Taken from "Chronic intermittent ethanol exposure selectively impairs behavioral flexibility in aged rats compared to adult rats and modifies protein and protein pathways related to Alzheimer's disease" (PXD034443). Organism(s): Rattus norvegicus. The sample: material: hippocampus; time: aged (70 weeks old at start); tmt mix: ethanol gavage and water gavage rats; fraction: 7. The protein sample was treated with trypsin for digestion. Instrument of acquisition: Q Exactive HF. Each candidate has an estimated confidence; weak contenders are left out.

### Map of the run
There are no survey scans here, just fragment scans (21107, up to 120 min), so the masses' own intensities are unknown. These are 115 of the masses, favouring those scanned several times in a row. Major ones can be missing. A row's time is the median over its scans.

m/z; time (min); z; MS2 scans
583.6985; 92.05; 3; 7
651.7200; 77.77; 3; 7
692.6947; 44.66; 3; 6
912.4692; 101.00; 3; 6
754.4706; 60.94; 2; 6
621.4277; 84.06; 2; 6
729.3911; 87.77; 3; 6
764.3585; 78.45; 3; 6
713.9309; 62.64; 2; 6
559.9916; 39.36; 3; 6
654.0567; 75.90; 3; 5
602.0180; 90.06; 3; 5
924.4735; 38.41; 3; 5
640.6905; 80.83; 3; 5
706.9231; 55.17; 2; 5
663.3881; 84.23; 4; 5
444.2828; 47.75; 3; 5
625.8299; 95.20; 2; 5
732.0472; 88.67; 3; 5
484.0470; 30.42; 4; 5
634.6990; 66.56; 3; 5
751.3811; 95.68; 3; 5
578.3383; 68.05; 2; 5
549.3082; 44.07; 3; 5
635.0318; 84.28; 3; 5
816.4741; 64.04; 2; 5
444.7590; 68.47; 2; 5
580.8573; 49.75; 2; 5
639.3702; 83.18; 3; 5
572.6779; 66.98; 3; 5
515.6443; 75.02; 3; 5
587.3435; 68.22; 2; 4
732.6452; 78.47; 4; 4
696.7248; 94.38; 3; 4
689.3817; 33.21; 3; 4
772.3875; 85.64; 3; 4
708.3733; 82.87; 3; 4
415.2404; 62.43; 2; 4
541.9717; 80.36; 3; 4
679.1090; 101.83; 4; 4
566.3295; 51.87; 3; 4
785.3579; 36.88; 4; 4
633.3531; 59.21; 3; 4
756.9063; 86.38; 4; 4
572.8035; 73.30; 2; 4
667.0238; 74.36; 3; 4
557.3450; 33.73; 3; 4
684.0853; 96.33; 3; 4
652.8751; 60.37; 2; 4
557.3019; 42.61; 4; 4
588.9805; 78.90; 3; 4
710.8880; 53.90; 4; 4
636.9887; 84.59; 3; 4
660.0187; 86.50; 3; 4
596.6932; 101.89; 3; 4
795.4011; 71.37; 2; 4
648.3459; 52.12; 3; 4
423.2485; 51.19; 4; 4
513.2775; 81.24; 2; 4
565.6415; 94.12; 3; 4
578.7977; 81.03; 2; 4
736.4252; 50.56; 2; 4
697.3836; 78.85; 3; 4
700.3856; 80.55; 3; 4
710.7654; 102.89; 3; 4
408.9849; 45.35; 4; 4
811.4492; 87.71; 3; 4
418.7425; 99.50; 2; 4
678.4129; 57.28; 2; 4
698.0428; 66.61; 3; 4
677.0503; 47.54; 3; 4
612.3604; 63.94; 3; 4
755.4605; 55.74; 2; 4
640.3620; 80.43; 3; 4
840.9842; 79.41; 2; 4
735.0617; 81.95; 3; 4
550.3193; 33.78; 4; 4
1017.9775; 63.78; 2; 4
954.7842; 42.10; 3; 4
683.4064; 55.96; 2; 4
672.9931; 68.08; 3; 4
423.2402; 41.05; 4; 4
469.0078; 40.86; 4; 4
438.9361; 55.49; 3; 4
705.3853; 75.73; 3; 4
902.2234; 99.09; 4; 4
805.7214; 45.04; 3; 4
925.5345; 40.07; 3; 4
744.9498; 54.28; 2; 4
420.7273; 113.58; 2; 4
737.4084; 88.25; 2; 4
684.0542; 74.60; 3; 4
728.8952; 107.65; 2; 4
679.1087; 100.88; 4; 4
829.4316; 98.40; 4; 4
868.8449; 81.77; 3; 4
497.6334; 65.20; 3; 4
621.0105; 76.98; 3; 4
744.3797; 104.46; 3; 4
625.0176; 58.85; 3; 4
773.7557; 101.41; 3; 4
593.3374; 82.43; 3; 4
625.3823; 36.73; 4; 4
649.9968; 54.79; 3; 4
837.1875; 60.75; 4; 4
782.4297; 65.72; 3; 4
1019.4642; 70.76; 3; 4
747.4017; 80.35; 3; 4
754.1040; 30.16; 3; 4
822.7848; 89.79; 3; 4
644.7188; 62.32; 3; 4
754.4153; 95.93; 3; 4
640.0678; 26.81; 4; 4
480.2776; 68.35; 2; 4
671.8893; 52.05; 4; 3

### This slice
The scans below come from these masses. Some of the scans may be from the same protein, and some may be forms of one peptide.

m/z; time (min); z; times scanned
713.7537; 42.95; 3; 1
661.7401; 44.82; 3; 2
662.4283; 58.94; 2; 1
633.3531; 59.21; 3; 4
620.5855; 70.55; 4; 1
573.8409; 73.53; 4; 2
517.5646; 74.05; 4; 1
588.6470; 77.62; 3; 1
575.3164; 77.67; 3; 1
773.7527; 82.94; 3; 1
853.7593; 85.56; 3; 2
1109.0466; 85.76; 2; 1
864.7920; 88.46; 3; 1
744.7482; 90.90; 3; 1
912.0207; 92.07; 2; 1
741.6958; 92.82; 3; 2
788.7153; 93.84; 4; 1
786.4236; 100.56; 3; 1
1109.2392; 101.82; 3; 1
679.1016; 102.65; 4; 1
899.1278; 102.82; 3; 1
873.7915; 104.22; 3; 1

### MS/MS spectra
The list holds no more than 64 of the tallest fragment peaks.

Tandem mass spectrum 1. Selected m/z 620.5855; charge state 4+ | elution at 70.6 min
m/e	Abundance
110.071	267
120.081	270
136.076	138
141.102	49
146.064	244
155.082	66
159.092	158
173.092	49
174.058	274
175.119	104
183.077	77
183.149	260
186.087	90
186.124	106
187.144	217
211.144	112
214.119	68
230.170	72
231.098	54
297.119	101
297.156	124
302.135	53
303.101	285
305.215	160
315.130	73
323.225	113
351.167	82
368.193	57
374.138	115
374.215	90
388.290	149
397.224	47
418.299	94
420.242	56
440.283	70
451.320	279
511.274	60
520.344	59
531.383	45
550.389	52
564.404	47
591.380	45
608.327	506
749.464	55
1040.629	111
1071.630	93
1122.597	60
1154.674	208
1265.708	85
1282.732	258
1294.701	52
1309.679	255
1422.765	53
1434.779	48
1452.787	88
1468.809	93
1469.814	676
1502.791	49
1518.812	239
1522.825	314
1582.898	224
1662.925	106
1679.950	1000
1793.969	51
Fragment ions: 175.119 [y(1)] | 374.215 [y(4)] | 511.274 [y(5)] | 608.327 [y(6)] | 1040.629 [y(7)] | 1154.674 [y(8)] | 1282.732 [y(9)] | 1468.809 [y(10)] | 174.058 [b(1)] | 303.101 [b(2)] | 374.138 [b(3)] | 1265.708 [y(9)-NH3] | 146.064 [a(1)] | 297.119 [EAN-H2O internal] | 315.130 [EAN internal] | 397.224 [PIW internal] | 1071.630 [PIWQNK[TMTpro] internal] | 110.071 [imm(H)] | 159.092 [imm(W)] | 305.215 [whole tag]
Best match: [Acetyl]-MEANVTIPIWQNK[TMTpro]PHGAAR
Conf.: 99%
Source protein: Mitochondrial fission regulator 1-like (Mtfr1l, Q5XII9)

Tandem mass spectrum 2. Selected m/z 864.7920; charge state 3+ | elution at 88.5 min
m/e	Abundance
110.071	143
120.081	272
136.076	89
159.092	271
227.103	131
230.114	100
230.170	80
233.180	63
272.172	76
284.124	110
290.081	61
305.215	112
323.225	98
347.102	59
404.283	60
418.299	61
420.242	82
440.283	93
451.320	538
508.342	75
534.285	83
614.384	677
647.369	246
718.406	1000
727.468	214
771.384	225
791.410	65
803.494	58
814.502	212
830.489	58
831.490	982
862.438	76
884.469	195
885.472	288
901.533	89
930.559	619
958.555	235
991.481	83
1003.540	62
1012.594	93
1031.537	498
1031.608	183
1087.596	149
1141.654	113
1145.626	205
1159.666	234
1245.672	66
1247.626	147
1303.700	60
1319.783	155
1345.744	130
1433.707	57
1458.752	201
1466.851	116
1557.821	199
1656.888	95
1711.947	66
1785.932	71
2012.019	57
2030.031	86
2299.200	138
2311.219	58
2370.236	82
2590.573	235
Fragment ions: 451.320 [y(1)] | 614.384 [y(2)] | 727.468 [y(3)] | 814.502 [y(4)] | 901.533 [y(5)] | 958.555 [y(6)] | 1087.596 [y(7)] | 1247.626 [y(8)] | 1433.707 [y(9)] | 420.242 [b(1)] | 534.285 [b(2)] | 647.369 [b(3)] | 718.406 [b(4)] | 831.490 [b(5)] | 930.559 [b(6)] | 1031.608 [b(7)] | 1159.666 [b(8)] | 1345.744 [b(9)] | 1141.654 [b(8)-H2O] | 803.494 [a(5)] | 230.114 [TQ internal] | 290.081 [C[Carbamidomethyl]E internal] | 347.102 [C[Carbamidomethyl]EG internal] | 136.076 [imm(Y)] | 159.092 [imm(W)] | 305.215 [whole tag]
Best match: [TMTpro]-DNLAIVTQWC[Carbamidomethyl]EGSSLYK[TMTpro]
Conf.: 99%
Source protein: RAF proto-oncogene serine/threonine-protein kinase (Raf1, P11345)

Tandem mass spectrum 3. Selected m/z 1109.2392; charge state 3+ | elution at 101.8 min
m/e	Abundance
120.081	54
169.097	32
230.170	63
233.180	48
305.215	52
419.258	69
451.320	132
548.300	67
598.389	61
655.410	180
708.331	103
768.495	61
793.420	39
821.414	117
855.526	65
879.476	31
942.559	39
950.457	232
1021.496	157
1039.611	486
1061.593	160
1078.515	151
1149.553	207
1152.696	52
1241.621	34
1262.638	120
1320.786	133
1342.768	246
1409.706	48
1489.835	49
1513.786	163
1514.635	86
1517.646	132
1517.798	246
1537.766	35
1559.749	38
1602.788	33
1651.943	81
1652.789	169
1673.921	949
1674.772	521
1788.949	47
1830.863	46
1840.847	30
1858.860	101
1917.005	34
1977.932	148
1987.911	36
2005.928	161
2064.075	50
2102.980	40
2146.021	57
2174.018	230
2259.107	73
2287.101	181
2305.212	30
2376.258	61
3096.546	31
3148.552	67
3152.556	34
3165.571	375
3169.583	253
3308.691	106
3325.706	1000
Fragment ions: 451.320 [y(1)] | 598.389 [y(2)] | 655.410 [y(3)] | 768.495 [y(4)] | 855.526 [y(5)] | 942.559 [y(6)] | 1039.611 [y(7)] | 1152.696 [y(8)] | 1320.786 [y(10)] | 1651.943 [y(13)] | 1788.949 [y(14)] | 1917.005 [y(15)] | 2064.075 [y(16)] | 2305.212 [y(19)] | 2376.258 [y(20)] | 419.258 [b(1)] | 548.300 [b(2)] | 708.331 [b(3)] | 821.414 [b(4)] | 950.457 [b(5)] | 1021.496 [b(6)] | 1078.515 [b(7)] | 1149.553 [b(8)] | 1262.638 [b(9)] | 1409.706 [b(10)] | 1537.766 [b(11)] | 1674.772 [b(12)] | 1858.860 [b(14)] | 2005.928 [b(15)] | 2102.980 [b(16)] | 2174.018 [b(17)] | 2287.101 [b(18)] | 1840.847 [b(14)-H2O] | 1987.911 [b(15)-H2O] | 793.420 [a(4)] | 1830.863 [a(14)] | 1977.932 [a(15)] | 2146.021 [a(17)] | 2259.107 [a(18)] | 3325.706 [parent] | 169.097 [PA internal] | 120.081 [imm(F)] | 305.215 [whole tag]
Best match: [TMTpro]-NEC[Carbamidomethyl]LEAGALFQDPSFPALPSSLGFK[TMTpro], carrying a sodium ion in place of a proton (+21.982 Da) at an undetermined site
Conf.: 90%
Source protein: Calpain-2 catalytic subunit (Capn2, Q07009)

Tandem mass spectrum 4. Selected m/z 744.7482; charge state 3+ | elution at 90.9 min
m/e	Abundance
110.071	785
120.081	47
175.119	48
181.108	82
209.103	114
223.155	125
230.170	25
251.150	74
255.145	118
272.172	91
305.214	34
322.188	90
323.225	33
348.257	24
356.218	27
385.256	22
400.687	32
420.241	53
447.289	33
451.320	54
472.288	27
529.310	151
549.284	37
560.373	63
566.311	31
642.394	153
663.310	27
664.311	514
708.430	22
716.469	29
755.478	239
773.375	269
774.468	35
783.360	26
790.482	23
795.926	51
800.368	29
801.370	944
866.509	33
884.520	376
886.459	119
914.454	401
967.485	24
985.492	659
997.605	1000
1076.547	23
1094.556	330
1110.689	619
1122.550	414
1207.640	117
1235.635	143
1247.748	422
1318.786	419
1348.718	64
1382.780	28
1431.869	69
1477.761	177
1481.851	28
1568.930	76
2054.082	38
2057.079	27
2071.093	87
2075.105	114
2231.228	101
Fragment ions: 175.119 [y(1)] | 272.172 [y(2)] | 385.256 [y(3)] | 472.288 [y(4)] | 529.310 [y(5)] | 642.394 [y(6)] | 755.478 [y(7)] | 884.520 [y(8)] | 997.605 [y(9)] | 1110.689 [y(10)] | 1247.748 [y(11)] | 1318.786 [y(12)] | 1431.869 [y(13)] | 1568.930 [y(14)] | 420.241 [b(1)] | 549.284 [b(2)] | 664.311 [b(3)] | 801.370 [b(4)] | 914.454 [b(5)] | 985.492 [b(6)] | 1122.550 [b(7)] | 1235.635 [b(8)] | 1348.718 [b(9)] | 1477.761 [b(10)] | 795.926 [b(11)^2] | 255.145 [y(2)-NH3] | 866.509 [y(8)-H2O] | 783.360 [b(4)-H2O] | 967.485 [b(6)-H2O] | 773.375 [a(4)] | 886.459 [a(5)] | 1094.556 [a(7)] | 1207.640 [a(8)] | 181.108 [AH-CO internal] | 209.103 [AH internal] | 223.155 [HI-CO internal] | 251.150 [HI internal] | 322.188 [HIA internal] | 356.218 [IIE internal] | 110.071 [imm(H)] | 305.214 [whole tag]
Best match: [TMTpro]-DEDHIAHIIELLGSIPR
Conf.: 99%
Source protein: non-specific serine/threonine protein kinase (Srpk2, A0A8I6GM61)

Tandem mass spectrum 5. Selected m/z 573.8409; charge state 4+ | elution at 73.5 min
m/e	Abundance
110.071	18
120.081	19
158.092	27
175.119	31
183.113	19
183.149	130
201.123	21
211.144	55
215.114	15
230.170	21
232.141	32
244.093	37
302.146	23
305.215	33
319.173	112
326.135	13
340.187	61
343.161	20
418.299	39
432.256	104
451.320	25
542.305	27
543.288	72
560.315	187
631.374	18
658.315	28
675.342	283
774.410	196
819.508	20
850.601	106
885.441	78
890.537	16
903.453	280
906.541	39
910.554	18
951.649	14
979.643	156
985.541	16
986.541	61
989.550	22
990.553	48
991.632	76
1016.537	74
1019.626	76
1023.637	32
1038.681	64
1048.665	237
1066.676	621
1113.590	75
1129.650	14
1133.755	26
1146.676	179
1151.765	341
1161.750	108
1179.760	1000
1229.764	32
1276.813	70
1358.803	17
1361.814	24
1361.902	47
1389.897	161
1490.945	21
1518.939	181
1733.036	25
Fragment ions: 175.119 [y(1)] | 232.141 [y(2)] | 319.173 [y(3)] | 432.256 [y(4)] | 560.315 [y(5)] | 675.342 [y(6)] | 774.410 [y(7)] | 903.453 [y(8)] | 1016.537 [y(9)] | 1113.590 [y(10)] | 418.299 [b(1)] | 850.601 [b(2)] | 979.643 [b(3)] | 1066.676 [b(4)] | 1179.760 [b(5)] | 1276.813 [b(6)] | 1389.897 [b(7)] | 1518.939 [b(8)] | 1733.036 [b(10)] | 158.092 [y(1)-NH3] | 215.114 [y(2)-NH3] | 302.146 [y(3)-NH3] | 542.305 [y(5)-H2O] | 543.288 [y(5)-NH3] | 658.315 [y(6)-NH3] | 885.441 [y(8)-H2O] | 1048.665 [b(4)-H2O] | 1161.750 [b(5)-H2O] | 951.649 [a(3)] | 1038.681 [a(4)] | 1151.765 [a(5)] | 1361.902 [a(7)] | 1490.945 [a(8)] | 1146.676 [parent^2] | 183.113 [SL-H2O internal] | 183.149 [LP-CO internal] | 201.123 [SL internal] | 211.144 [LP internal] | 244.093 [DQ internal] | 340.187 [PIE internal] | 343.161 [VDQ internal] | 305.215 [whole tag]
Best match: [TMTpro]-LK[TMTpro]ESLPIEVDQLSGR
Conf.: 99%
Source protein: Oxidation resistance protein 1 (Oxr1, Q4V8B0)

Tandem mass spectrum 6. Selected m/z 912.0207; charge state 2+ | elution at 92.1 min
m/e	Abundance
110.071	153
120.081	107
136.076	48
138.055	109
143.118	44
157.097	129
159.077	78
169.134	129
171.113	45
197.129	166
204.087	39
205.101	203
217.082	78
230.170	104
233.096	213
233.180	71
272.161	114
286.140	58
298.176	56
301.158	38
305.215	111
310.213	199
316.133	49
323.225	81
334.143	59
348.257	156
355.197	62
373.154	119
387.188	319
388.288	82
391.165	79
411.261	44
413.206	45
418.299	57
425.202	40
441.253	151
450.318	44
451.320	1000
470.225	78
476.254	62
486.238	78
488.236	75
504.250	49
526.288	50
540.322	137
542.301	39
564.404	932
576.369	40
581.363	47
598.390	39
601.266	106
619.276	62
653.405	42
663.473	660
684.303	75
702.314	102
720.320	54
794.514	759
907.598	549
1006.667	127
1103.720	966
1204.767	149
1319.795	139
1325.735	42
Fragment ions: 451.320 [y(1)] | 564.404 [y(2)] | 663.473 [y(3)] | 794.514 [y(4)] | 907.598 [y(5)] | 1006.667 [y(6)] | 1103.720 [y(7)] | 1204.767 [y(8)] | 1319.795 [y(9)] | 233.096 [b(2)] | 334.143 [b(3)] | 391.165 [b(4)] | 504.250 [b(5)] | 619.276 [b(6)] | 720.320 [b(7)] | 316.133 [b(3)-H2O] | 373.154 [b(4)-H2O] | 486.238 [b(5)-H2O] | 601.266 [b(6)-H2O] | 702.314 [b(7)-H2O] | 205.101 [a(2)] | 476.254 [a(5)] | 143.118 [GL-CO internal] | 159.077 [TG internal] | 169.134 [PV-CO internal] | 171.113 [GL internal] | 197.129 [PV internal] | 217.082 [DT internal] | 272.161 [TGL internal] | 286.140 [GLD internal] | 298.176 [TPV internal] | 310.213 [PVL internal] | 387.188 [TGLD internal] | 411.261 [TPVL internal] | 413.206 [DTPV internal] | 441.253 [PVLM internal] | 540.322 [PVLMV internal] | 653.405 [PVLMVI internal] | 305.215 [whole tag]
Best match: TMTGLDTPVLMVIK[TMTpro]
Conf.: 99%
Source protein: Oxidation resistance protein 1 (Oxr1, Q4V8B0)

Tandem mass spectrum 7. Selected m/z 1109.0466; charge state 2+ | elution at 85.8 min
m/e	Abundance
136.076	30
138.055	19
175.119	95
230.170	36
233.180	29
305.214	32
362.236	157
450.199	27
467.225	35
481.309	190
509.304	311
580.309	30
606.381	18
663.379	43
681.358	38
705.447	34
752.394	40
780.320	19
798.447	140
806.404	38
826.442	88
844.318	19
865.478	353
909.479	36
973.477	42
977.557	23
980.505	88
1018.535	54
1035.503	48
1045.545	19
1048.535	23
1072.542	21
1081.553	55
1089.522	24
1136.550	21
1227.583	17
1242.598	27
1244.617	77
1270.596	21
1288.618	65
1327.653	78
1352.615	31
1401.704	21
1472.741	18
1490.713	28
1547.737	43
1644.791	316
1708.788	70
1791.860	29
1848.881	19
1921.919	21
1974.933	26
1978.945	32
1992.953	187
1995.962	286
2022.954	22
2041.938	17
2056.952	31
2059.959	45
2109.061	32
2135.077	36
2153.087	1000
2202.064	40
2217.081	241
Fragment ions: 175.119 [y(1)] | 467.225 [y(3)] | 580.309 [y(4)] | 681.358 [y(5)] | 752.394 [y(6)] | 865.478 [y(7)] | 980.505 [y(8)] | 1081.553 [y(9)] | 1244.617 [y(10)] | 1708.788 [y(14)] | 362.236 [b(1)] | 509.304 [b(2)] | 663.379 [b(4)] | 826.442 [b(5)] | 973.477 [b(6)] | 1136.550 [b(7)] | 1352.615 [b(9)] | 450.199 [y(3)-NH3] | 1227.583 [y(10)-NH3] | 1327.653 [y(11)-CH4SO] | 1490.713 [y(12)-CH4SO] | 1547.737 [y(13)-CH4SO] | 1644.791 [y(14)-CH4SO] | 1791.860 [y(15)-CH4SO] | 909.479 [b(6)-CH4SO] | 1072.542 [b(7)-CH4SO] | 1288.618 [b(9)-CH4SO] | 1401.704 [b(10)-CH4SO] | 1472.741 [b(11)-CH4SO] | 481.309 [a(2)] | 798.447 [a(5)] | 2217.081 [parent] | 136.076 [imm(Y)] | 305.214 [whole tag]
Best match: [TMTpro]-GFPGYM[Oxidation]YTDLATIYER
Conf.: 99%
Source protein: V-type proton ATPase subunit B, brain isoform (Atp6v1b2, P62815)

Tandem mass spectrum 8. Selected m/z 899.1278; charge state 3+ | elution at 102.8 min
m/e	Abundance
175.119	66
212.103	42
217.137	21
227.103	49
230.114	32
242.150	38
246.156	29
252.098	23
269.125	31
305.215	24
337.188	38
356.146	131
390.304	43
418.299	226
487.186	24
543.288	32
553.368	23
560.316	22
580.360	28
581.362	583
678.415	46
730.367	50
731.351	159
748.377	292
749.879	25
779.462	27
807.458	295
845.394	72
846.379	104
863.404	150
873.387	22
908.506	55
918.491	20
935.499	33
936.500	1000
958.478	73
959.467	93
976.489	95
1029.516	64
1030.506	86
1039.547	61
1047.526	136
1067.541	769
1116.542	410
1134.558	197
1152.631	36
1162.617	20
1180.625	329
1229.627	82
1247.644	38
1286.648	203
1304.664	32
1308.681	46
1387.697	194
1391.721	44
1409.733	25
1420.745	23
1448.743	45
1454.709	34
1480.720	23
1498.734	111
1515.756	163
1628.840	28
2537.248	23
Fragment ions: 175.119 [y(1)] | 246.156 [y(2)] | 560.316 [y(5)] | 748.377 [y(7)] | 863.404 [y(8)] | 976.489 [y(9)] | 1047.526 [y(10)] | 1134.558 [y(11)] | 1247.644 [y(12)] | 1304.664 [y(13)] | 1387.697 [y(14)] | 1515.756 [y(15)] | 1628.840 [y(16)] | 418.299 [b(1)] | 581.362 [b(2)] | 678.415 [b(3)] | 807.458 [b(4)] | 936.500 [b(5)] | 1067.541 [b(6)] | 1180.625 [b(7)] | 1308.681 [b(8)] | 1391.721 [b(9)] | 1448.743 [b(10)] | 543.288 [y(5)-NH3] | 730.367 [y(7)-H2O] | 731.351 [y(7)-NH3] | 845.394 [y(8)-H2O] | 846.379 [y(8)-NH3] | 958.478 [y(9)-H2O] | 959.467 [y(9)-NH3] | 1029.516 [y(10)-H2O] | 1030.506 [y(10)-NH3] | 1116.542 [y(11)-H2O] | 1229.627 [y(12)-H2O] | 1286.648 [y(13)-H2O] | 1498.734 [y(15)-NH3] | 918.491 [b(5)-H2O] | 1162.617 [b(7)-H2O] | 390.304 [a(1)] | 553.368 [a(2)] | 779.462 [a(4)] | 908.506 [a(5)] | 1039.547 [a(6)] | 1152.631 [a(7)] | 1420.745 [a(10)] | 212.103 [QT[Dehydrated] internal] | 227.103 [PE internal] | 242.150 [IQ internal] | 269.125 [QT[Dehydrated]G internal] | 356.146 [PEE internal] | 487.186 [PEEM internal] | 305.215 [whole tag]
Best match: [TMTpro]-IYPEEMIQT[Dehydrated]GISAIDGMNSIAR
Conf.: 40%
Alternative assignments: [TMTpro]-IYPEEMIQTGIS[Dehydrated]AIDGMNSIAR 40%
The doubt is over which residue is modified.
Source protein: V-type proton ATPase subunit B, brain isoform (Atp6v1b2, P62815), if the peptide is right

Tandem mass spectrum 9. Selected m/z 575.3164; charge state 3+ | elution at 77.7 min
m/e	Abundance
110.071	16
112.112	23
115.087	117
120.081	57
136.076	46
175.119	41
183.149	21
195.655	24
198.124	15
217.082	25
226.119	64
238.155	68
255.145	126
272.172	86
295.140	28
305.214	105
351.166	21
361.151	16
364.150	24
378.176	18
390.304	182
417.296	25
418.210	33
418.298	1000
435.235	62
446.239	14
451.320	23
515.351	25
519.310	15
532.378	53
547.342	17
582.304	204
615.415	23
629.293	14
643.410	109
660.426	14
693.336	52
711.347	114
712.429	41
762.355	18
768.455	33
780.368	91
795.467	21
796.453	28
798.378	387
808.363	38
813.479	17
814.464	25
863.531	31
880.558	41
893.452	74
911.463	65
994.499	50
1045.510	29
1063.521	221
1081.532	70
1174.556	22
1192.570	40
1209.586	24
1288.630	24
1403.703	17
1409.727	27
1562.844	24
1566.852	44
Fragment ions: 175.119 [y(1)] | 272.172 [y(2)] | 435.235 [y(3)] | 582.304 [y(4)] | 711.347 [y(5)] | 798.378 [y(6)] | 911.463 [y(7)] | 994.499 [y(8)] | 1081.532 [y(9)] | 1209.586 [y(10)] | 418.298 [b(1)] | 515.351 [b(2)] | 643.410 [b(3)] | 813.479 [b(5)] | 255.145 [y(2)-NH3] | 418.210 [y(3)-NH3] | 693.336 [y(5)-H2O] | 780.368 [y(6)-H2O] | 893.452 [y(7)-H2O] | 1063.521 [y(9)-H2O] | 1192.570 [y(10)-NH3] | 1288.630 [y(11)-H2O] | 712.429 [b(4)-H2O] | 795.467 [b(5)-H2O] | 796.453 [b(5)-NH3] | 390.304 [a(1)] | 615.415 [a(3)] | 198.124 [PQ-CO internal] | 217.082 [SE internal] | 226.119 [PQ internal] | 364.150 [SEF internal] | 120.081 [imm(F)] | 136.076 [imm(Y)] | 305.214 [whole tag]
Best match: [TMTpro]-IPQST[Dehydrated]LSEFYPR
Conf.: 75%
Alternative assignments: [TMTpro]-IPQS[Dehydrated]TLSEFYPR 10%
The doubt is over which residue is modified.
Source protein: V-type proton ATPase subunit B, brain isoform (Atp6v1b2, P62815)

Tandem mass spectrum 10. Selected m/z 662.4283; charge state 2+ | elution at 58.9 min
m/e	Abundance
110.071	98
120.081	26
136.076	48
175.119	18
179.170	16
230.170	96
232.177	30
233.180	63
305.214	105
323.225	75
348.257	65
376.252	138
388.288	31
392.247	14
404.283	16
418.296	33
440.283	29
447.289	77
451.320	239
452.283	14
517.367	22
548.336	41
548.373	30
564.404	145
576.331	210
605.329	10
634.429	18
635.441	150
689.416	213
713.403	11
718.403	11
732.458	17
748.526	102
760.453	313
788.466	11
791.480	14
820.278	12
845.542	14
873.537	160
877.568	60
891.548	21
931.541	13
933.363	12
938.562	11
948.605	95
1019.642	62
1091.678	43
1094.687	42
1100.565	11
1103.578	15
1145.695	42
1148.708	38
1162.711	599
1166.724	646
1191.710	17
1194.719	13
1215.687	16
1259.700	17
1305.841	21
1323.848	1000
Fragment ions: 451.320 [y(1)] | 564.404 [y(2)] | 635.441 [y(3)] | 748.526 [y(4)] | 877.568 [y(5)] | 948.605 [y(6)] | 376.252 [b(1)] | 447.289 [b(2)] | 576.331 [b(3)] | 689.416 [b(4)] | 760.453 [b(5)] | 873.537 [b(6)] | 348.257 [a(1)] | 548.336 [a(3)] | 732.458 [a(5)] | 845.542 [a(6)] | 1323.848 [parent] | 305.214 [whole tag]
Best match: [TMTpro]-AAELALK[TMTpro]
Conf.: 45%
Alternative assignments: [TMTpro]-AAELAIK[TMTpro] 45%
The sequence fits with Ile and with Leu.
Source protein: Myosin phosphatase Rho interacting protein (Mprip, A0A0G2JUR5)

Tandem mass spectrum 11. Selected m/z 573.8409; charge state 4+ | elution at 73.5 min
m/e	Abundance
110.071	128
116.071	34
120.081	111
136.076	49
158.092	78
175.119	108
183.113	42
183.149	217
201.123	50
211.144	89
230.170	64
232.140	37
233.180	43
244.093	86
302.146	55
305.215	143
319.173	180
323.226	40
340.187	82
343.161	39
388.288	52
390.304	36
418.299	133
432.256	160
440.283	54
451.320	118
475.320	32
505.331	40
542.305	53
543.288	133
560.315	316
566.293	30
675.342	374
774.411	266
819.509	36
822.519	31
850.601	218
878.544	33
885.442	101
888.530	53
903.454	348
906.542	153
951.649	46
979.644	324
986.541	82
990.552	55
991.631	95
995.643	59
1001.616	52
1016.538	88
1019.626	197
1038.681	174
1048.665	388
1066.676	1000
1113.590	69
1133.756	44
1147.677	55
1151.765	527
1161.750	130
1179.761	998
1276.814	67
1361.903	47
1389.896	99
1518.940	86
The same precursor as scan 5 and at about the same time. Recurring here: that scan's y(3), y(4), y(5), y(6), y(7), y(8), y(9) and y(10).
Fragment ions: 175.119 [y(1)] | 232.140 [y(2)] | 319.173 [y(3)] | 432.256 [y(4)] | 560.315 [y(5)] | 675.342 [y(6)] | 774.411 [y(7)] | 903.454 [y(8)] | 1016.538 [y(9)] | 1113.590 [y(10)] | 418.299 [b(1)] | 850.601 [b(2)] | 979.644 [b(3)] | 1066.676 [b(4)] | 1179.761 [b(5)] | 1276.814 [b(6)] | 1389.896 [b(7)] | 1518.940 [b(8)] | 158.092 [y(1)-NH3] | 302.146 [y(3)-NH3] | 542.305 [y(5)-H2O] | 543.288 [y(5)-NH3] | 885.442 [y(8)-H2O] | 1048.665 [b(4)-H2O] | 1161.750 [b(5)-H2O] | 390.304 [a(1)] | 951.649 [a(3)] | 1038.681 [a(4)] | 1151.765 [a(5)] | 1361.903 [a(7)] | 183.113 [SL-H2O internal] | 183.149 [LP-CO internal] | 201.123 [SL internal] | 211.144 [LP internal] | 244.093 [DQ internal] | 340.187 [PIE internal] | 343.161 [VDQ internal] | 305.215 [whole tag]
Best match: [TMTpro]-LK[TMTpro]ESLPIEVDQLSGR
Conf.: 99%
Source protein: Oxidation resistance protein 1 (Oxr1, Q4V8B0)

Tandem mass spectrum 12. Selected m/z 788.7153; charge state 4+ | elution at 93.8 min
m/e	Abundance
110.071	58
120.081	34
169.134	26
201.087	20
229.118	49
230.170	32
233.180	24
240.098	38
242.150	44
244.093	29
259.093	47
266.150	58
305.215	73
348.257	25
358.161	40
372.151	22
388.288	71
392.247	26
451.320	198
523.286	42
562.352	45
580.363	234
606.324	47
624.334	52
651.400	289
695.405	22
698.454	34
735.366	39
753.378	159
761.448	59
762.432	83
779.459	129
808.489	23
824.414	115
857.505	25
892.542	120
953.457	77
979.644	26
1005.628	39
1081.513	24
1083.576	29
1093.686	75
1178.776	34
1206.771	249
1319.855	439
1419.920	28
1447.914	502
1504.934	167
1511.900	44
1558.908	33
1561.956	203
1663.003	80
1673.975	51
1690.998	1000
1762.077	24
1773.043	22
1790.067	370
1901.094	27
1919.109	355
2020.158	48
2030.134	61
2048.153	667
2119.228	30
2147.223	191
Fragment ions: 451.320 [y(1)] | 580.363 [y(2)] | 651.400 [y(3)] | 779.459 [y(4)] | 892.542 [y(5)] | 1005.628 [y(6)] | 979.644 [b(3)] | 1093.686 [b(4)] | 1206.771 [b(5)] | 1319.855 [b(6)] | 1447.914 [b(7)] | 1504.934 [b(8)] | 1561.956 [b(9)] | 1690.998 [b(10)] | 1790.067 [b(11)] | 1919.109 [b(12)] | 2048.153 [b(13)] | 2147.223 [b(14)] | 562.352 [y(2)-H2O] | 761.448 [y(4)-H2O] | 762.432 [y(4)-NH3] | 1673.975 [b(10)-NH3] | 1773.043 [b(11)-NH3] | 1901.094 [b(12)-H2O] | 2030.134 [b(13)-H2O] | 1178.776 [a(5)] | 1419.920 [a(7)] | 1663.003 [a(10)] | 1762.077 [a(11)] | 2020.158 [a(13)] | 2119.228 [a(14)] | 201.087 [AE internal] | 229.118 [EV internal] | 242.150 [LQ internal] | 244.093 [EN internal] | 259.093 [EE internal] | 358.161 [EVE internal] | 372.151 [QGGE internal] | 305.215 [whole tag]
Best match: [TMTpro]-K[TMTpro]LENLLQGGEVEEVILQAEK[TMTpro]
Conf.: 99%
Source protein: NADH dehydrogenase [ubiquinone] 1 alpha subcomplex subunit 5 (Ndufa5, Q63362)

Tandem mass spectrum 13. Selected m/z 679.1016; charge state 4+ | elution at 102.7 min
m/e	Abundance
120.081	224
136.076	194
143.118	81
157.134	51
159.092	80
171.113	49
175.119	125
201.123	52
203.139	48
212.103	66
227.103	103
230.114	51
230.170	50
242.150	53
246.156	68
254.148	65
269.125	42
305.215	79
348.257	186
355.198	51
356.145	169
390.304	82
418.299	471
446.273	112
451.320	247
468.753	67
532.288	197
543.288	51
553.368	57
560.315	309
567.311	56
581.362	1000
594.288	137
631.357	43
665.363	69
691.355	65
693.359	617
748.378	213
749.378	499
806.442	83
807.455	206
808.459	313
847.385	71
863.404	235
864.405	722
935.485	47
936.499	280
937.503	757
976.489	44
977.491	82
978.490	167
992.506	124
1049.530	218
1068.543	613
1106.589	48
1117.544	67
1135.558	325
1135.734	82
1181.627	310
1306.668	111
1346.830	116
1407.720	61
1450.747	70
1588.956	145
Fragment ions: 175.119 [y(1)] | 246.156 [y(2)] | 446.273 [y(4)] | 560.315 [y(5)] | 691.355 [y(6)] | 748.378 [y(7)] | 863.404 [y(8)] | 976.489 [y(9)] | 418.299 [b(1)] | 581.362 [b(2)] | 807.455 [b(4)] | 936.499 [b(5)] | 543.288 [y(5)-NH3] | 1049.530 [b(6)-H2O] | 390.304 [a(1)] | 553.368 [a(2)] | 356.145 [PEE internal] | 136.076 [imm(Y)] | 305.215 [whole tag]
Best match: [TMTpro]-IYPEEMIQTGISAIDGMNSIAR
Conf.: 99%
Source protein: V-type proton ATPase subunit B, brain isoform (Atp6v1b2, P62815)

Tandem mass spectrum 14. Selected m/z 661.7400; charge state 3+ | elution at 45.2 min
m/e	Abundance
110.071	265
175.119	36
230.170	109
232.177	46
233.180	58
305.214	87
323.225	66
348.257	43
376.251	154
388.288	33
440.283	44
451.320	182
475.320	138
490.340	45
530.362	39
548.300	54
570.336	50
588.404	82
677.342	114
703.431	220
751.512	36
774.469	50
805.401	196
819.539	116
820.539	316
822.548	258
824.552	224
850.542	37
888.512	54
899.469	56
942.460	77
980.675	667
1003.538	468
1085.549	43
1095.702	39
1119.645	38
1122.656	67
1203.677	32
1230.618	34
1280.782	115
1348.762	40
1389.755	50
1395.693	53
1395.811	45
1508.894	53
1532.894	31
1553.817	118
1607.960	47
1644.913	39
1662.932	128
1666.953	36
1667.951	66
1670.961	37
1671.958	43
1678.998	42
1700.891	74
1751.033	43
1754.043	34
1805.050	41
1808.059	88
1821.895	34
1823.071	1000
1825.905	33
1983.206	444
Fragment ions: 451.320 [y(1)] | 980.675 [y(3)] | 1095.702 [y(4)] | 1280.782 [y(6)] | 1395.811 [y(7)] | 1508.894 [y(8)] | 1607.960 [y(9)] | 376.251 [b(1)] | 475.320 [b(2)] | 588.404 [b(3)] | 703.431 [b(4)] | 774.469 [b(5)] | 888.512 [b(6)] | 1003.538 [b(7)] | 1532.894 [b(9)] | 348.257 [a(1)] | 1983.206 [parent] | 305.214 [whole tag]
Best match: [TMTpro]-AVLDANDPK[TMTpro]K[TMTpro]
Conf.: 99%
Source protein: Sterol-4-alpha-carboxylate 3-dehydrogenase, decarboxylating (Nsdhl, Q5PPL3)

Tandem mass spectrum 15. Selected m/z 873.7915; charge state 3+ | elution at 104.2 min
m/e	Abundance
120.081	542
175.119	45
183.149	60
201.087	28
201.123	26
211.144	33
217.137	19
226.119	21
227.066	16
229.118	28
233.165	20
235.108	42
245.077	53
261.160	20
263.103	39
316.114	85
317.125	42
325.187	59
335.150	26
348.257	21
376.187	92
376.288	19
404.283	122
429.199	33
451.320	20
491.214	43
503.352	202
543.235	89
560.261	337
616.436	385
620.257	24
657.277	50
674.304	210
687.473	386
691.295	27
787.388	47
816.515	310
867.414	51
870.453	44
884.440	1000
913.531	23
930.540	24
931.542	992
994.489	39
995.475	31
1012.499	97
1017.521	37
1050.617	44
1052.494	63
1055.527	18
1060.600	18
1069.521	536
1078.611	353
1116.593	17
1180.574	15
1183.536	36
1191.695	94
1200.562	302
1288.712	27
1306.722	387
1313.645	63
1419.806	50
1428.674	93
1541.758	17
Fragment ions: 175.119 [y(1)] | 335.150 [y(2)] | 560.261 [y(4)] | 674.304 [y(5)] | 787.388 [y(6)] | 884.440 [y(7)] | 1012.499 [y(8)] | 1069.521 [y(9)] | 1200.562 [y(10)] | 1313.645 [y(11)] | 1428.674 [y(12)] | 1541.758 [y(13)] | 404.283 [b(1)] | 503.352 [b(2)] | 616.436 [b(3)] | 687.473 [b(4)] | 816.515 [b(5)] | 931.542 [b(6)] | 1078.611 [b(7)] | 1191.695 [b(8)] | 1306.722 [b(9)] | 1419.806 [b(10)] | 543.235 [y(4)-NH3] | 657.277 [y(5)-NH3] | 867.414 [y(7)-NH3] | 995.475 [y(8)-NH3] | 1052.494 [y(9)-NH3] | 1183.536 [y(10)-NH3] | 913.531 [b(6)-H2O] | 1060.600 [b(7)-H2O] | 1288.712 [b(9)-H2O] | 376.288 [a(1)] | 1050.617 [a(7)] | 183.149 [PI-CO internal] | 201.087 [AE internal] | 201.123 [LD-CO internal] | 211.144 [PI internal] | 226.119 [QP internal] | 227.066 [ED-H2O internal] | 229.118 [LD internal] | 233.165 [FL-CO internal] | 235.108 [DF-CO internal] | 245.077 [ED internal] | 261.160 [FL internal] | 263.103 [DF internal] | 316.114 [AED internal] | 325.187 [PIN internal] | 376.187 [DFL internal] | 429.199 [LAED internal] | 491.214 [DFLD internal] | 120.081 [imm(F)]
Best match: [TMTpro]-VVLAEDFLDIMGQPINPQC[Carbamidomethyl]R
Conf.: 99%
Source protein: V-type proton ATPase subunit B, brain isoform (Atp6v1b2, P62815)

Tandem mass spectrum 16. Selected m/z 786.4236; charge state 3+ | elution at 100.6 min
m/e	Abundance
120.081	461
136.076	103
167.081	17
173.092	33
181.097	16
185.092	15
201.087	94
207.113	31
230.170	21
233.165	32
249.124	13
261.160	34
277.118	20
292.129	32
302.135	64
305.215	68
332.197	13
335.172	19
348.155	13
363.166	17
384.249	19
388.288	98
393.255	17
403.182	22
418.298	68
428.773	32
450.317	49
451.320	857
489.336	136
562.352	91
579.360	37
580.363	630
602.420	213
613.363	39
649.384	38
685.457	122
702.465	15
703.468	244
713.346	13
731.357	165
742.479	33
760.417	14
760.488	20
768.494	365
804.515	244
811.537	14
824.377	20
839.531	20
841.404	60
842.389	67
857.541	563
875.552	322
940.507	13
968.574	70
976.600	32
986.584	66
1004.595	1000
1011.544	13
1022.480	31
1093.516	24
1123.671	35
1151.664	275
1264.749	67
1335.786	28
Fragment ions: 451.320 [y(1)] | 580.363 [y(2)] | 731.357 [y(3)] | 1022.480 [y(5)] | 1093.516 [y(6)] | 418.298 [b(1)] | 489.336 [b(2)] | 602.420 [b(3)] | 703.468 [b(4)] | 804.515 [b(5)] | 875.552 [b(6)] | 1004.595 [b(7)] | 1151.664 [b(8)] | 1264.749 [b(9)] | 1335.786 [b(10)] | 562.352 [y(2)-H2O] | 713.346 [y(3)-H2O] | 841.404 [y(4)-H2O] | 842.389 [y(4)-NH3] | 685.457 [b(4)-H2O] | 857.541 [b(6)-H2O] | 986.584 [b(7)-H2O] | 976.600 [a(7)] | 1123.671 [a(8)] | 173.092 [TA internal] | 201.087 [AE internal] | 233.165 [FL-CO internal] | 249.124 [EF-CO internal] | 261.160 [FL internal] | 277.118 [EF internal] | 292.129 [YQ internal] | 302.135 [TAE internal] | 332.197 [FLA internal] | 348.155 [AEF internal] | 363.166 [AYQ internal] | 403.182 [TTAE internal] | 120.081 [imm(F)] | 136.076 [imm(Y)] | 305.215 [whole tag]
Best match: [TMTpro]-LALTTAEFLAYQC[Trioxidation]EK[TMTpro]
Conf.: 90%
Source protein: V-type proton ATPase subunit B, brain isoform (Atp6v1b2, P62815)

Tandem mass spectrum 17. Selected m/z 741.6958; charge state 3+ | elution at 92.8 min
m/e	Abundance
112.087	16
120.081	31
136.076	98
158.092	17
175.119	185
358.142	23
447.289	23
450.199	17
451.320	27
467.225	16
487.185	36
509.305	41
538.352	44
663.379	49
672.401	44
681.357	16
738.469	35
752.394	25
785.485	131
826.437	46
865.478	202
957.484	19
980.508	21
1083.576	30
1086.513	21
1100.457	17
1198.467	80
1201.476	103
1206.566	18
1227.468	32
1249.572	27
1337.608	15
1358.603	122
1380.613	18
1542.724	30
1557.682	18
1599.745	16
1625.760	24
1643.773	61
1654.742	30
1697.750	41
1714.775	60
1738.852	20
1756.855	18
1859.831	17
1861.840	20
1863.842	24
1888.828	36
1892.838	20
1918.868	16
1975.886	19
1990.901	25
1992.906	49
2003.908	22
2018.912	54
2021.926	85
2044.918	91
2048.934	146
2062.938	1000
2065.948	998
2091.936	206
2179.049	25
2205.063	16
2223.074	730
Relative to scan 7, this peptide measures about 5.99 Da heavier. The peaks in common include scan 7's b(2), b(4), b(5), y(1), y(3), y(5), y(6) and y(7). Moved by the same mass: scan 7's b(9) to 1358.603, y(14) to 1714.775.
Fragment ions: 175.119 [y(1)] | 467.225 [y(3)] | 681.357 [y(5)] | 752.394 [y(6)] | 865.478 [y(7)] | 1714.775 [y(14)] | 1861.840 [y(15)] | 509.305 [b(2)] | 663.379 [b(4)] | 826.437 [b(5)] | 957.484 [b(6)] | 1358.603 [b(9)] | 1542.724 [b(11)] | 1643.773 [b(12)] | 1756.855 [b(13)] | 158.092 [y(1)-NH3] | 450.199 [y(3)-NH3] | 1086.513 [y(9)-NH3] | 1249.572 [y(10)-NH3] | 1380.613 [y(11)-NH3] | 1697.750 [y(14)-NH3] | 1625.760 [b(12)-H2O] | 1738.852 [b(13)-H2O] | 2223.074 [parent] | 112.087 [imm(R-NH3)] | 120.081 [imm(F)] | 136.076 [imm(Y)]
Best match: [TMTpro]-GFPGYMYTDLATIYER, carrying a sodium ion in place of a proton (+21.982 Da) at an undetermined site
Conf.: 90%
Source protein: V-type proton ATPase subunit B, brain isoform (Atp6v1b2, P62815)

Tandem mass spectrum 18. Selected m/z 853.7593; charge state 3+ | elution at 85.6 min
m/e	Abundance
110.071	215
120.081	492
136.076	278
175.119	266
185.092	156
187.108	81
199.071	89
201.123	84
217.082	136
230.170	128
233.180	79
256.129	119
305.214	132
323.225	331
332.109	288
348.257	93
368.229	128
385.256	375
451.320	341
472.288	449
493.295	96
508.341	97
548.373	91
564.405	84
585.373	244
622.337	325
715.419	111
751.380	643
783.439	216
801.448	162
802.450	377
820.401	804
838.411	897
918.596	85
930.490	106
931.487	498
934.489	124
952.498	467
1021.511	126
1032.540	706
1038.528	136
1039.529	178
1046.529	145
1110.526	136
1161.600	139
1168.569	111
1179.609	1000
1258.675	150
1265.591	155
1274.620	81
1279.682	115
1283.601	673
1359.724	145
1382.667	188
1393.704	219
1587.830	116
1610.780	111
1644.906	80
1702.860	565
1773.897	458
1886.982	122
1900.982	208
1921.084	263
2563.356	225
Fragment ions: 175.119 [y(1)] | 385.256 [y(3)] | 472.288 [y(4)] | 585.373 [y(5)] | 801.448 [y(7)] | 930.490 [y(8)] | 493.295 [b(2)] | 622.337 [b(3)] | 751.380 [b(4)] | 838.411 [b(5)] | 1038.528 [b(7)] | 368.229 [y(3)-NH3] | 783.439 [y(7)-H2O] | 820.401 [b(5)-H2O] | 332.109 [SED internal] | 120.081 [imm(F)] | 305.214 [whole tag]
Best match: [TMTpro]-STEESLSEDVFTESELSPIR
Conf.: 99%
Source protein: Oxidation resistance protein 1 (Oxr1, Q4V8B0)

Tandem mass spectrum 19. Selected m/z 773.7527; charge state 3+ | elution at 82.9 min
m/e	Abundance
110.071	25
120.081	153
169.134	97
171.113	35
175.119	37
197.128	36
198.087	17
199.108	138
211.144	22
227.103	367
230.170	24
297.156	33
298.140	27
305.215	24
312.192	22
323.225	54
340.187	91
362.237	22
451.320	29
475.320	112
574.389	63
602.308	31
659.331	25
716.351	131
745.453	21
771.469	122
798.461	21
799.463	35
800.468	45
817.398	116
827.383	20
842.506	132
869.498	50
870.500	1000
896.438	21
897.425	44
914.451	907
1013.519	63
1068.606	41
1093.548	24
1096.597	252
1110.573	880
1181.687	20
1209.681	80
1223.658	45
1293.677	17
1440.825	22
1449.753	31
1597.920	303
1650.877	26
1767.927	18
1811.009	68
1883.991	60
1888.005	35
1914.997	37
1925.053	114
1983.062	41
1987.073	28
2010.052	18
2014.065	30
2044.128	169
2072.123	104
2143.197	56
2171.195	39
Fragment ions: 175.119 [y(1)] | 602.308 [y(6)] | 659.331 [y(7)] | 716.351 [y(8)] | 817.398 [y(9)] | 914.451 [y(10)] | 1013.519 [y(11)] | 1110.573 [y(12)] | 1223.658 [y(13)] | 1449.753 [y(15)] | 362.237 [b(1)] | 475.320 [b(2)] | 574.389 [b(3)] | 799.463 [b(6)] | 870.500 [b(7)] | 1096.597 [b(9)] | 1209.681 [b(10)] | 896.438 [y(10)-H2O] | 897.425 [y(10)-NH3] | 1093.548 [y(12)-NH3] | 771.469 [a(6)] | 842.506 [a(7)] | 1068.606 [a(9)] | 1181.687 [a(10)] | 169.134 [PV-CO internal] | 171.113 [PT-CO internal] | 197.128 [PV internal] | 199.108 [PT internal] | 211.144 [LP internal] | 227.103 [PE internal] | 297.156 [GAAP internal] | 298.140 [APE internal] | 340.187 [PEL internal] | 305.215 [whole tag]
Best match: [TMTpro]-GIVN[Ammonia-loss]GAAPELPVPTGGPMAGAR
Conf.: 40%
Source protein: V-type proton ATPase subunit B, brain isoform (Atp6v1b2, P62815), if the peptide is right

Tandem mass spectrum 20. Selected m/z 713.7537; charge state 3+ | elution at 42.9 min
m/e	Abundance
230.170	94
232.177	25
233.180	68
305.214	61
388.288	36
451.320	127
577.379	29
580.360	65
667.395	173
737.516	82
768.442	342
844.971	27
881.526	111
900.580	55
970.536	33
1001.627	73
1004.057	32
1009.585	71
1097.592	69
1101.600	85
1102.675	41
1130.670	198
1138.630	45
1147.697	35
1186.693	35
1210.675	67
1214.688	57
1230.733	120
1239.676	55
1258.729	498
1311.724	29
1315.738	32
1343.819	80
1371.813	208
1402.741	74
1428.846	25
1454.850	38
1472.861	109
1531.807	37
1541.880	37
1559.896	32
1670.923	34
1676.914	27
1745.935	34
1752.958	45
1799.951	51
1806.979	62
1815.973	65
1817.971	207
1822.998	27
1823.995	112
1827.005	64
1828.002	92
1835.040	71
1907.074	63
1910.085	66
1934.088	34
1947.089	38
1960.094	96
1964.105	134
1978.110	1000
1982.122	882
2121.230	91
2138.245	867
Fragment ions: 451.320 [y(1)] | 580.360 [y(2)] | 667.395 [y(3)] | 768.442 [y(4)] | 881.526 [y(5)] | 1009.585 [y(6)] | 1138.630 [y(7)] | 1239.676 [y(8)] | 1402.741 [y(9)] | 737.516 [b(1)] | 900.580 [b(2)] | 1001.627 [b(3)] | 1130.670 [b(4)] | 1258.729 [b(5)] | 1371.813 [b(6)] | 1472.861 [b(7)] | 1559.896 [b(8)] | 844.971 [b(9)^2] | 1454.850 [b(7)-H2O] | 1541.880 [b(8)-H2O] | 1670.923 [b(9)-H2O] | 1102.675 [a(4)] | 1230.733 [a(5)] | 1343.819 [a(6)] | 305.214 [whole tag]
Best match: [TMTpro]-K[TMTpro]YTEQITSEK[TMTpro]
Conf.: 99%
Source protein: NADH dehydrogenase [ubiquinone] 1 alpha subcomplex subunit 5 (Ndufa5, Q63362)

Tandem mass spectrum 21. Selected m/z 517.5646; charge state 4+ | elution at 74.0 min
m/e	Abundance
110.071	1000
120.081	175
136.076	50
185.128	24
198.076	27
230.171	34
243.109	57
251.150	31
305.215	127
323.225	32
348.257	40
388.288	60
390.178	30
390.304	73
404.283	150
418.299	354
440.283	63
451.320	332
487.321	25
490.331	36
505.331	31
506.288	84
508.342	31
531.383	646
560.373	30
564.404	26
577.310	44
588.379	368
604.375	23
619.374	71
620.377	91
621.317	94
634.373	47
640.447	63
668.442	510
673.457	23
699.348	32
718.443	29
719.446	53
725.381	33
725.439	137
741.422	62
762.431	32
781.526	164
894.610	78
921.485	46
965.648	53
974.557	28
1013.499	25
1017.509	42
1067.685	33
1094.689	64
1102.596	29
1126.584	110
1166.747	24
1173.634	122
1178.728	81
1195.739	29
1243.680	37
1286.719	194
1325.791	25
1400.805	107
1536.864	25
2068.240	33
Fragment ions: 451.320 [y(1)] | 588.379 [y(2)] | 725.439 [y(3)] | 1102.596 [y(6)] | 1173.634 [y(7)] | 1286.719 [y(8)] | 1536.864 [y(10)] | 418.299 [b(1)] | 531.383 [b(2)] | 668.442 [b(3)] | 781.526 [b(4)] | 894.610 [b(5)] | 965.648 [b(6)] | 1094.689 [b(7)] | 1195.739 [b(8)] | 390.304 [a(1)] | 640.447 [a(3)] | 185.128 [LA internal] | 251.150 [LH internal] | 110.071 [imm(H)] | 120.081 [imm(F)] | 305.215 [whole tag]
Best match: [TMTpro]-ILHLLAETFHHK[TMTpro]
Conf.: 99%
Source protein: tRNA (34-2'-O)-methyltransferase regulator WDR6 (Wdr6, Q5XFW6)

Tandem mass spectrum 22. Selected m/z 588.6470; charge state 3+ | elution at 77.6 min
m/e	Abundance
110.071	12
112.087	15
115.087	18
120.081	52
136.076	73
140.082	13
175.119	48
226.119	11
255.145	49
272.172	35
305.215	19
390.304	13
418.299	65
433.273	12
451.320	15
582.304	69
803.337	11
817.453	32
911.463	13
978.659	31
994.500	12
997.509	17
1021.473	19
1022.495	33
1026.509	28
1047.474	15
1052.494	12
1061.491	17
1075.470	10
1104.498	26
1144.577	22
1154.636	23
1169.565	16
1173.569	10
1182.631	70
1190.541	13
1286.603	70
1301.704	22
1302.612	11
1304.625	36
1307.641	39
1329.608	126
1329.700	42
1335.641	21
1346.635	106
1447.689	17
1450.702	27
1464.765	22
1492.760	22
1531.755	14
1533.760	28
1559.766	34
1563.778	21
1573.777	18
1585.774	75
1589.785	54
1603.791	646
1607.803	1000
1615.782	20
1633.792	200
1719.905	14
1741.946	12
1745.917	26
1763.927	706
Fragment ions: 175.119 [y(1)] | 272.172 [y(2)] | 582.304 [y(4)] | 1346.635 [y(11)] | 418.299 [b(1)] | 1182.631 [b(8)] | 1329.700 [b(9)] | 1492.760 [b(10)] | 255.145 [y(2)-NH3] | 803.337 [y(6)-NH3] | 1104.498 [y(9)-NH3] | 1329.608 [y(11)-NH3] | 390.304 [a(1)] | 1154.636 [a(8)] | 1301.704 [a(9)] | 1464.765 [a(10)] | 1763.927 [parent] | 112.087 [imm(R-NH3)] | 120.081 [imm(F)] | 136.076 [imm(Y)] | 305.215 [whole tag]
Best match: [TMTpro]-IPQSTLSEFYPR and a sodium ion in place of a proton (+21.982 Da), position not fixed by the fragments
Conf.: 40%
Source protein: V-type proton ATPase subunit B, brain isoform (Atp6v1b2, P62815), if the peptide is right

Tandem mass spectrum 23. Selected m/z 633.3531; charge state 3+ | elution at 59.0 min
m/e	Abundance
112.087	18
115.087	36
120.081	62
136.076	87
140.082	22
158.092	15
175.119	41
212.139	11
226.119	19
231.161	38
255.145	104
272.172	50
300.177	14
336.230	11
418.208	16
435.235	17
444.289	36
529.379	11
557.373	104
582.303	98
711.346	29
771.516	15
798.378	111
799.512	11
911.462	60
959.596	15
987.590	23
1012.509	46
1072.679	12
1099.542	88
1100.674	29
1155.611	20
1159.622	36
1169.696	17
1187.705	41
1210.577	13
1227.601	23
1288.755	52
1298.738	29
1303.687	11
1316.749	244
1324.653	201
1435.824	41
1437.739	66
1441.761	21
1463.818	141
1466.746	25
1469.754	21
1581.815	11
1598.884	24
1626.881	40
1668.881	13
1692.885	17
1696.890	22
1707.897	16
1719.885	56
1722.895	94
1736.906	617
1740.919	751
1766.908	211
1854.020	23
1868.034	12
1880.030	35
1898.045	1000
Fragment ions: 175.119 [y(1)] | 272.172 [y(2)] | 435.235 [y(3)] | 582.303 [y(4)] | 711.346 [y(5)] | 798.378 [y(6)] | 911.462 [y(7)] | 1012.509 [y(8)] | 1099.542 [y(9)] | 1227.601 [y(10)] | 1324.653 [y(11)] | 1437.739 [y(12)] | 231.161 [b(1)^2] | 336.230 [b(3)^2] | 799.512 [b(4)] | 987.590 [b(6)] | 1100.674 [b(7)] | 1187.705 [b(8)] | 1316.749 [b(9)] | 1463.818 [b(10)] | 1626.881 [b(11)] | 158.092 [y(1)-NH3] | 255.145 [y(2)-NH3] | 418.208 [y(3)-NH3] | 1210.577 [y(10)-NH3] | 557.373 [b(2)-NH3] | 1169.696 [b(8)-H2O] | 1298.738 [b(9)-H2O] | 771.516 [a(4)] | 959.596 [a(6)] | 1072.679 [a(7)] | 1288.755 [a(9)] | 1435.824 [a(10)] | 1598.884 [a(11)] | 1898.045 [parent] | 112.087 [imm(R-NH3)] | 120.081 [imm(F)] | 136.076 [imm(Y)]
Best match: [TMTpro]-RIPQSTLSEFYPR
Conf.: 99%
Source protein: V-type proton ATPase subunit B, brain isoform (Atp6v1b2, P62815)

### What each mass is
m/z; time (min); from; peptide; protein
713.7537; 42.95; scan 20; [TMTpro]-K[TMTpro]YTEQITSEK[TMTpro]; Ndufa5
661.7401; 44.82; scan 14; [TMTpro]-AVLDANDPK[TMTpro]K[TMTpro]; Nsdhl
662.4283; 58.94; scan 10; [TMTpro]-AAELALK[TMTpro] (I or L uncertain); Mprip
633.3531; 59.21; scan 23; [TMTpro]-RIPQSTLSEFYPR; Atp6v1b2
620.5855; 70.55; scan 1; [Acetyl]-MEANVTIPIWQNK[TMTpro]PHGAAR; Mtfr1l
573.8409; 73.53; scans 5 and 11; [TMTpro]-LK[TMTpro]ESLPIEVDQLSGR; Oxr1
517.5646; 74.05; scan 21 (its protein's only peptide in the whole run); [TMTpro]-ILHLLAETFHHK[TMTpro]; Wdr6 (rests on one peptide)
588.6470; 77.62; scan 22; [TMTpro]-IPQSTLSEFYPR and a sodium ion in place of a proton (+21.982 Da), position not fixed by the fragments (only a guess); Atp6v1b2, if the peptide is right
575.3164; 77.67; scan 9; [TMTpro]-IPQST[Dehydrated]LSEFYPR (site uncertain); Atp6v1b2
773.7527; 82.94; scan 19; [TMTpro]-GIVN[Ammonia-loss]GAAPELPVPTGGPMAGAR (only a guess); Atp6v1b2, if the peptide is right
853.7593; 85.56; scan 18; [TMTpro]-STEESLSEDVFTESELSPIR; Oxr1
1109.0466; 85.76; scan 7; [TMTpro]-GFPGYM[Oxidation]YTDLATIYER; Atp6v1b2
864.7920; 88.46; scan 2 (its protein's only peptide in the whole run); [TMTpro]-DNLAIVTQWC[Carbamidomethyl]EGSSLYK[TMTpro]; Raf1 (rests on one peptide)
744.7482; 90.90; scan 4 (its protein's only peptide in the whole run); [TMTpro]-DEDHIAHIIELLGSIPR; Srpk2 (rests on one peptide)
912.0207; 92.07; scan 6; TMTGLDTPVLMVIK[TMTpro]; Oxr1
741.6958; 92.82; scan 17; [TMTpro]-GFPGYMYTDLATIYER + a sodium ion in place of a proton (+21.982 Da) (site open); Atp6v1b2
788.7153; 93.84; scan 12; [TMTpro]-K[TMTpro]LENLLQGGEVEEVILQAEK[TMTpro]; Ndufa5
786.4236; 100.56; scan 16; [TMTpro]-LALTTAEFLAYQC[Trioxidation]EK[TMTpro]; Atp6v1b2
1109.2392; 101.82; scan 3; [TMTpro]-NEC[Carbamidomethyl]LEAGALFQDPSFPALPSSLGFK[TMTpro] with a sodium ion in place of a proton (+21.982 Da); the site is not settled; Capn2
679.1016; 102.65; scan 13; [TMTpro]-IYPEEMIQTGISAIDGMNSIAR; Atp6v1b2
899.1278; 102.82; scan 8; [TMTpro]-IYPEEMIQT[Dehydrated]GISAIDGMNSIAR (only a guess); Atp6v1b2, if the peptide is right
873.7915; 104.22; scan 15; [TMTpro]-VVLAEDFLDIMGQPINPQC[Carbamidomethyl]R; Atp6v1b2

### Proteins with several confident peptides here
- Scans 5, 6, 11 and 18: 3 peptides of Oxidation resistance protein 1 (Oxr1, Q4V8B0). These scans cover residues 275-289, 323-342 and 720-733 of its 839 residues.
- Scans 7, 9, 13, 15, 16, 17 and 23: 6 peptides of V-type proton ATPase subunit B, brain isoform (Atp6v1b2, P62815). These scans cover residues 144-185, 277-291, 322-337 and 494-506 of its 511 residues. Scans 8, 19 and 22 may belong here too.
- Scans 12 and 20: 2 peptides of NADH dehydrogenase [ubiquinone] 1 alpha subcomplex subunit 5 (Ndufa5, Q63362). These scans cover residues 46-55 and 67-86 of its 116 residues.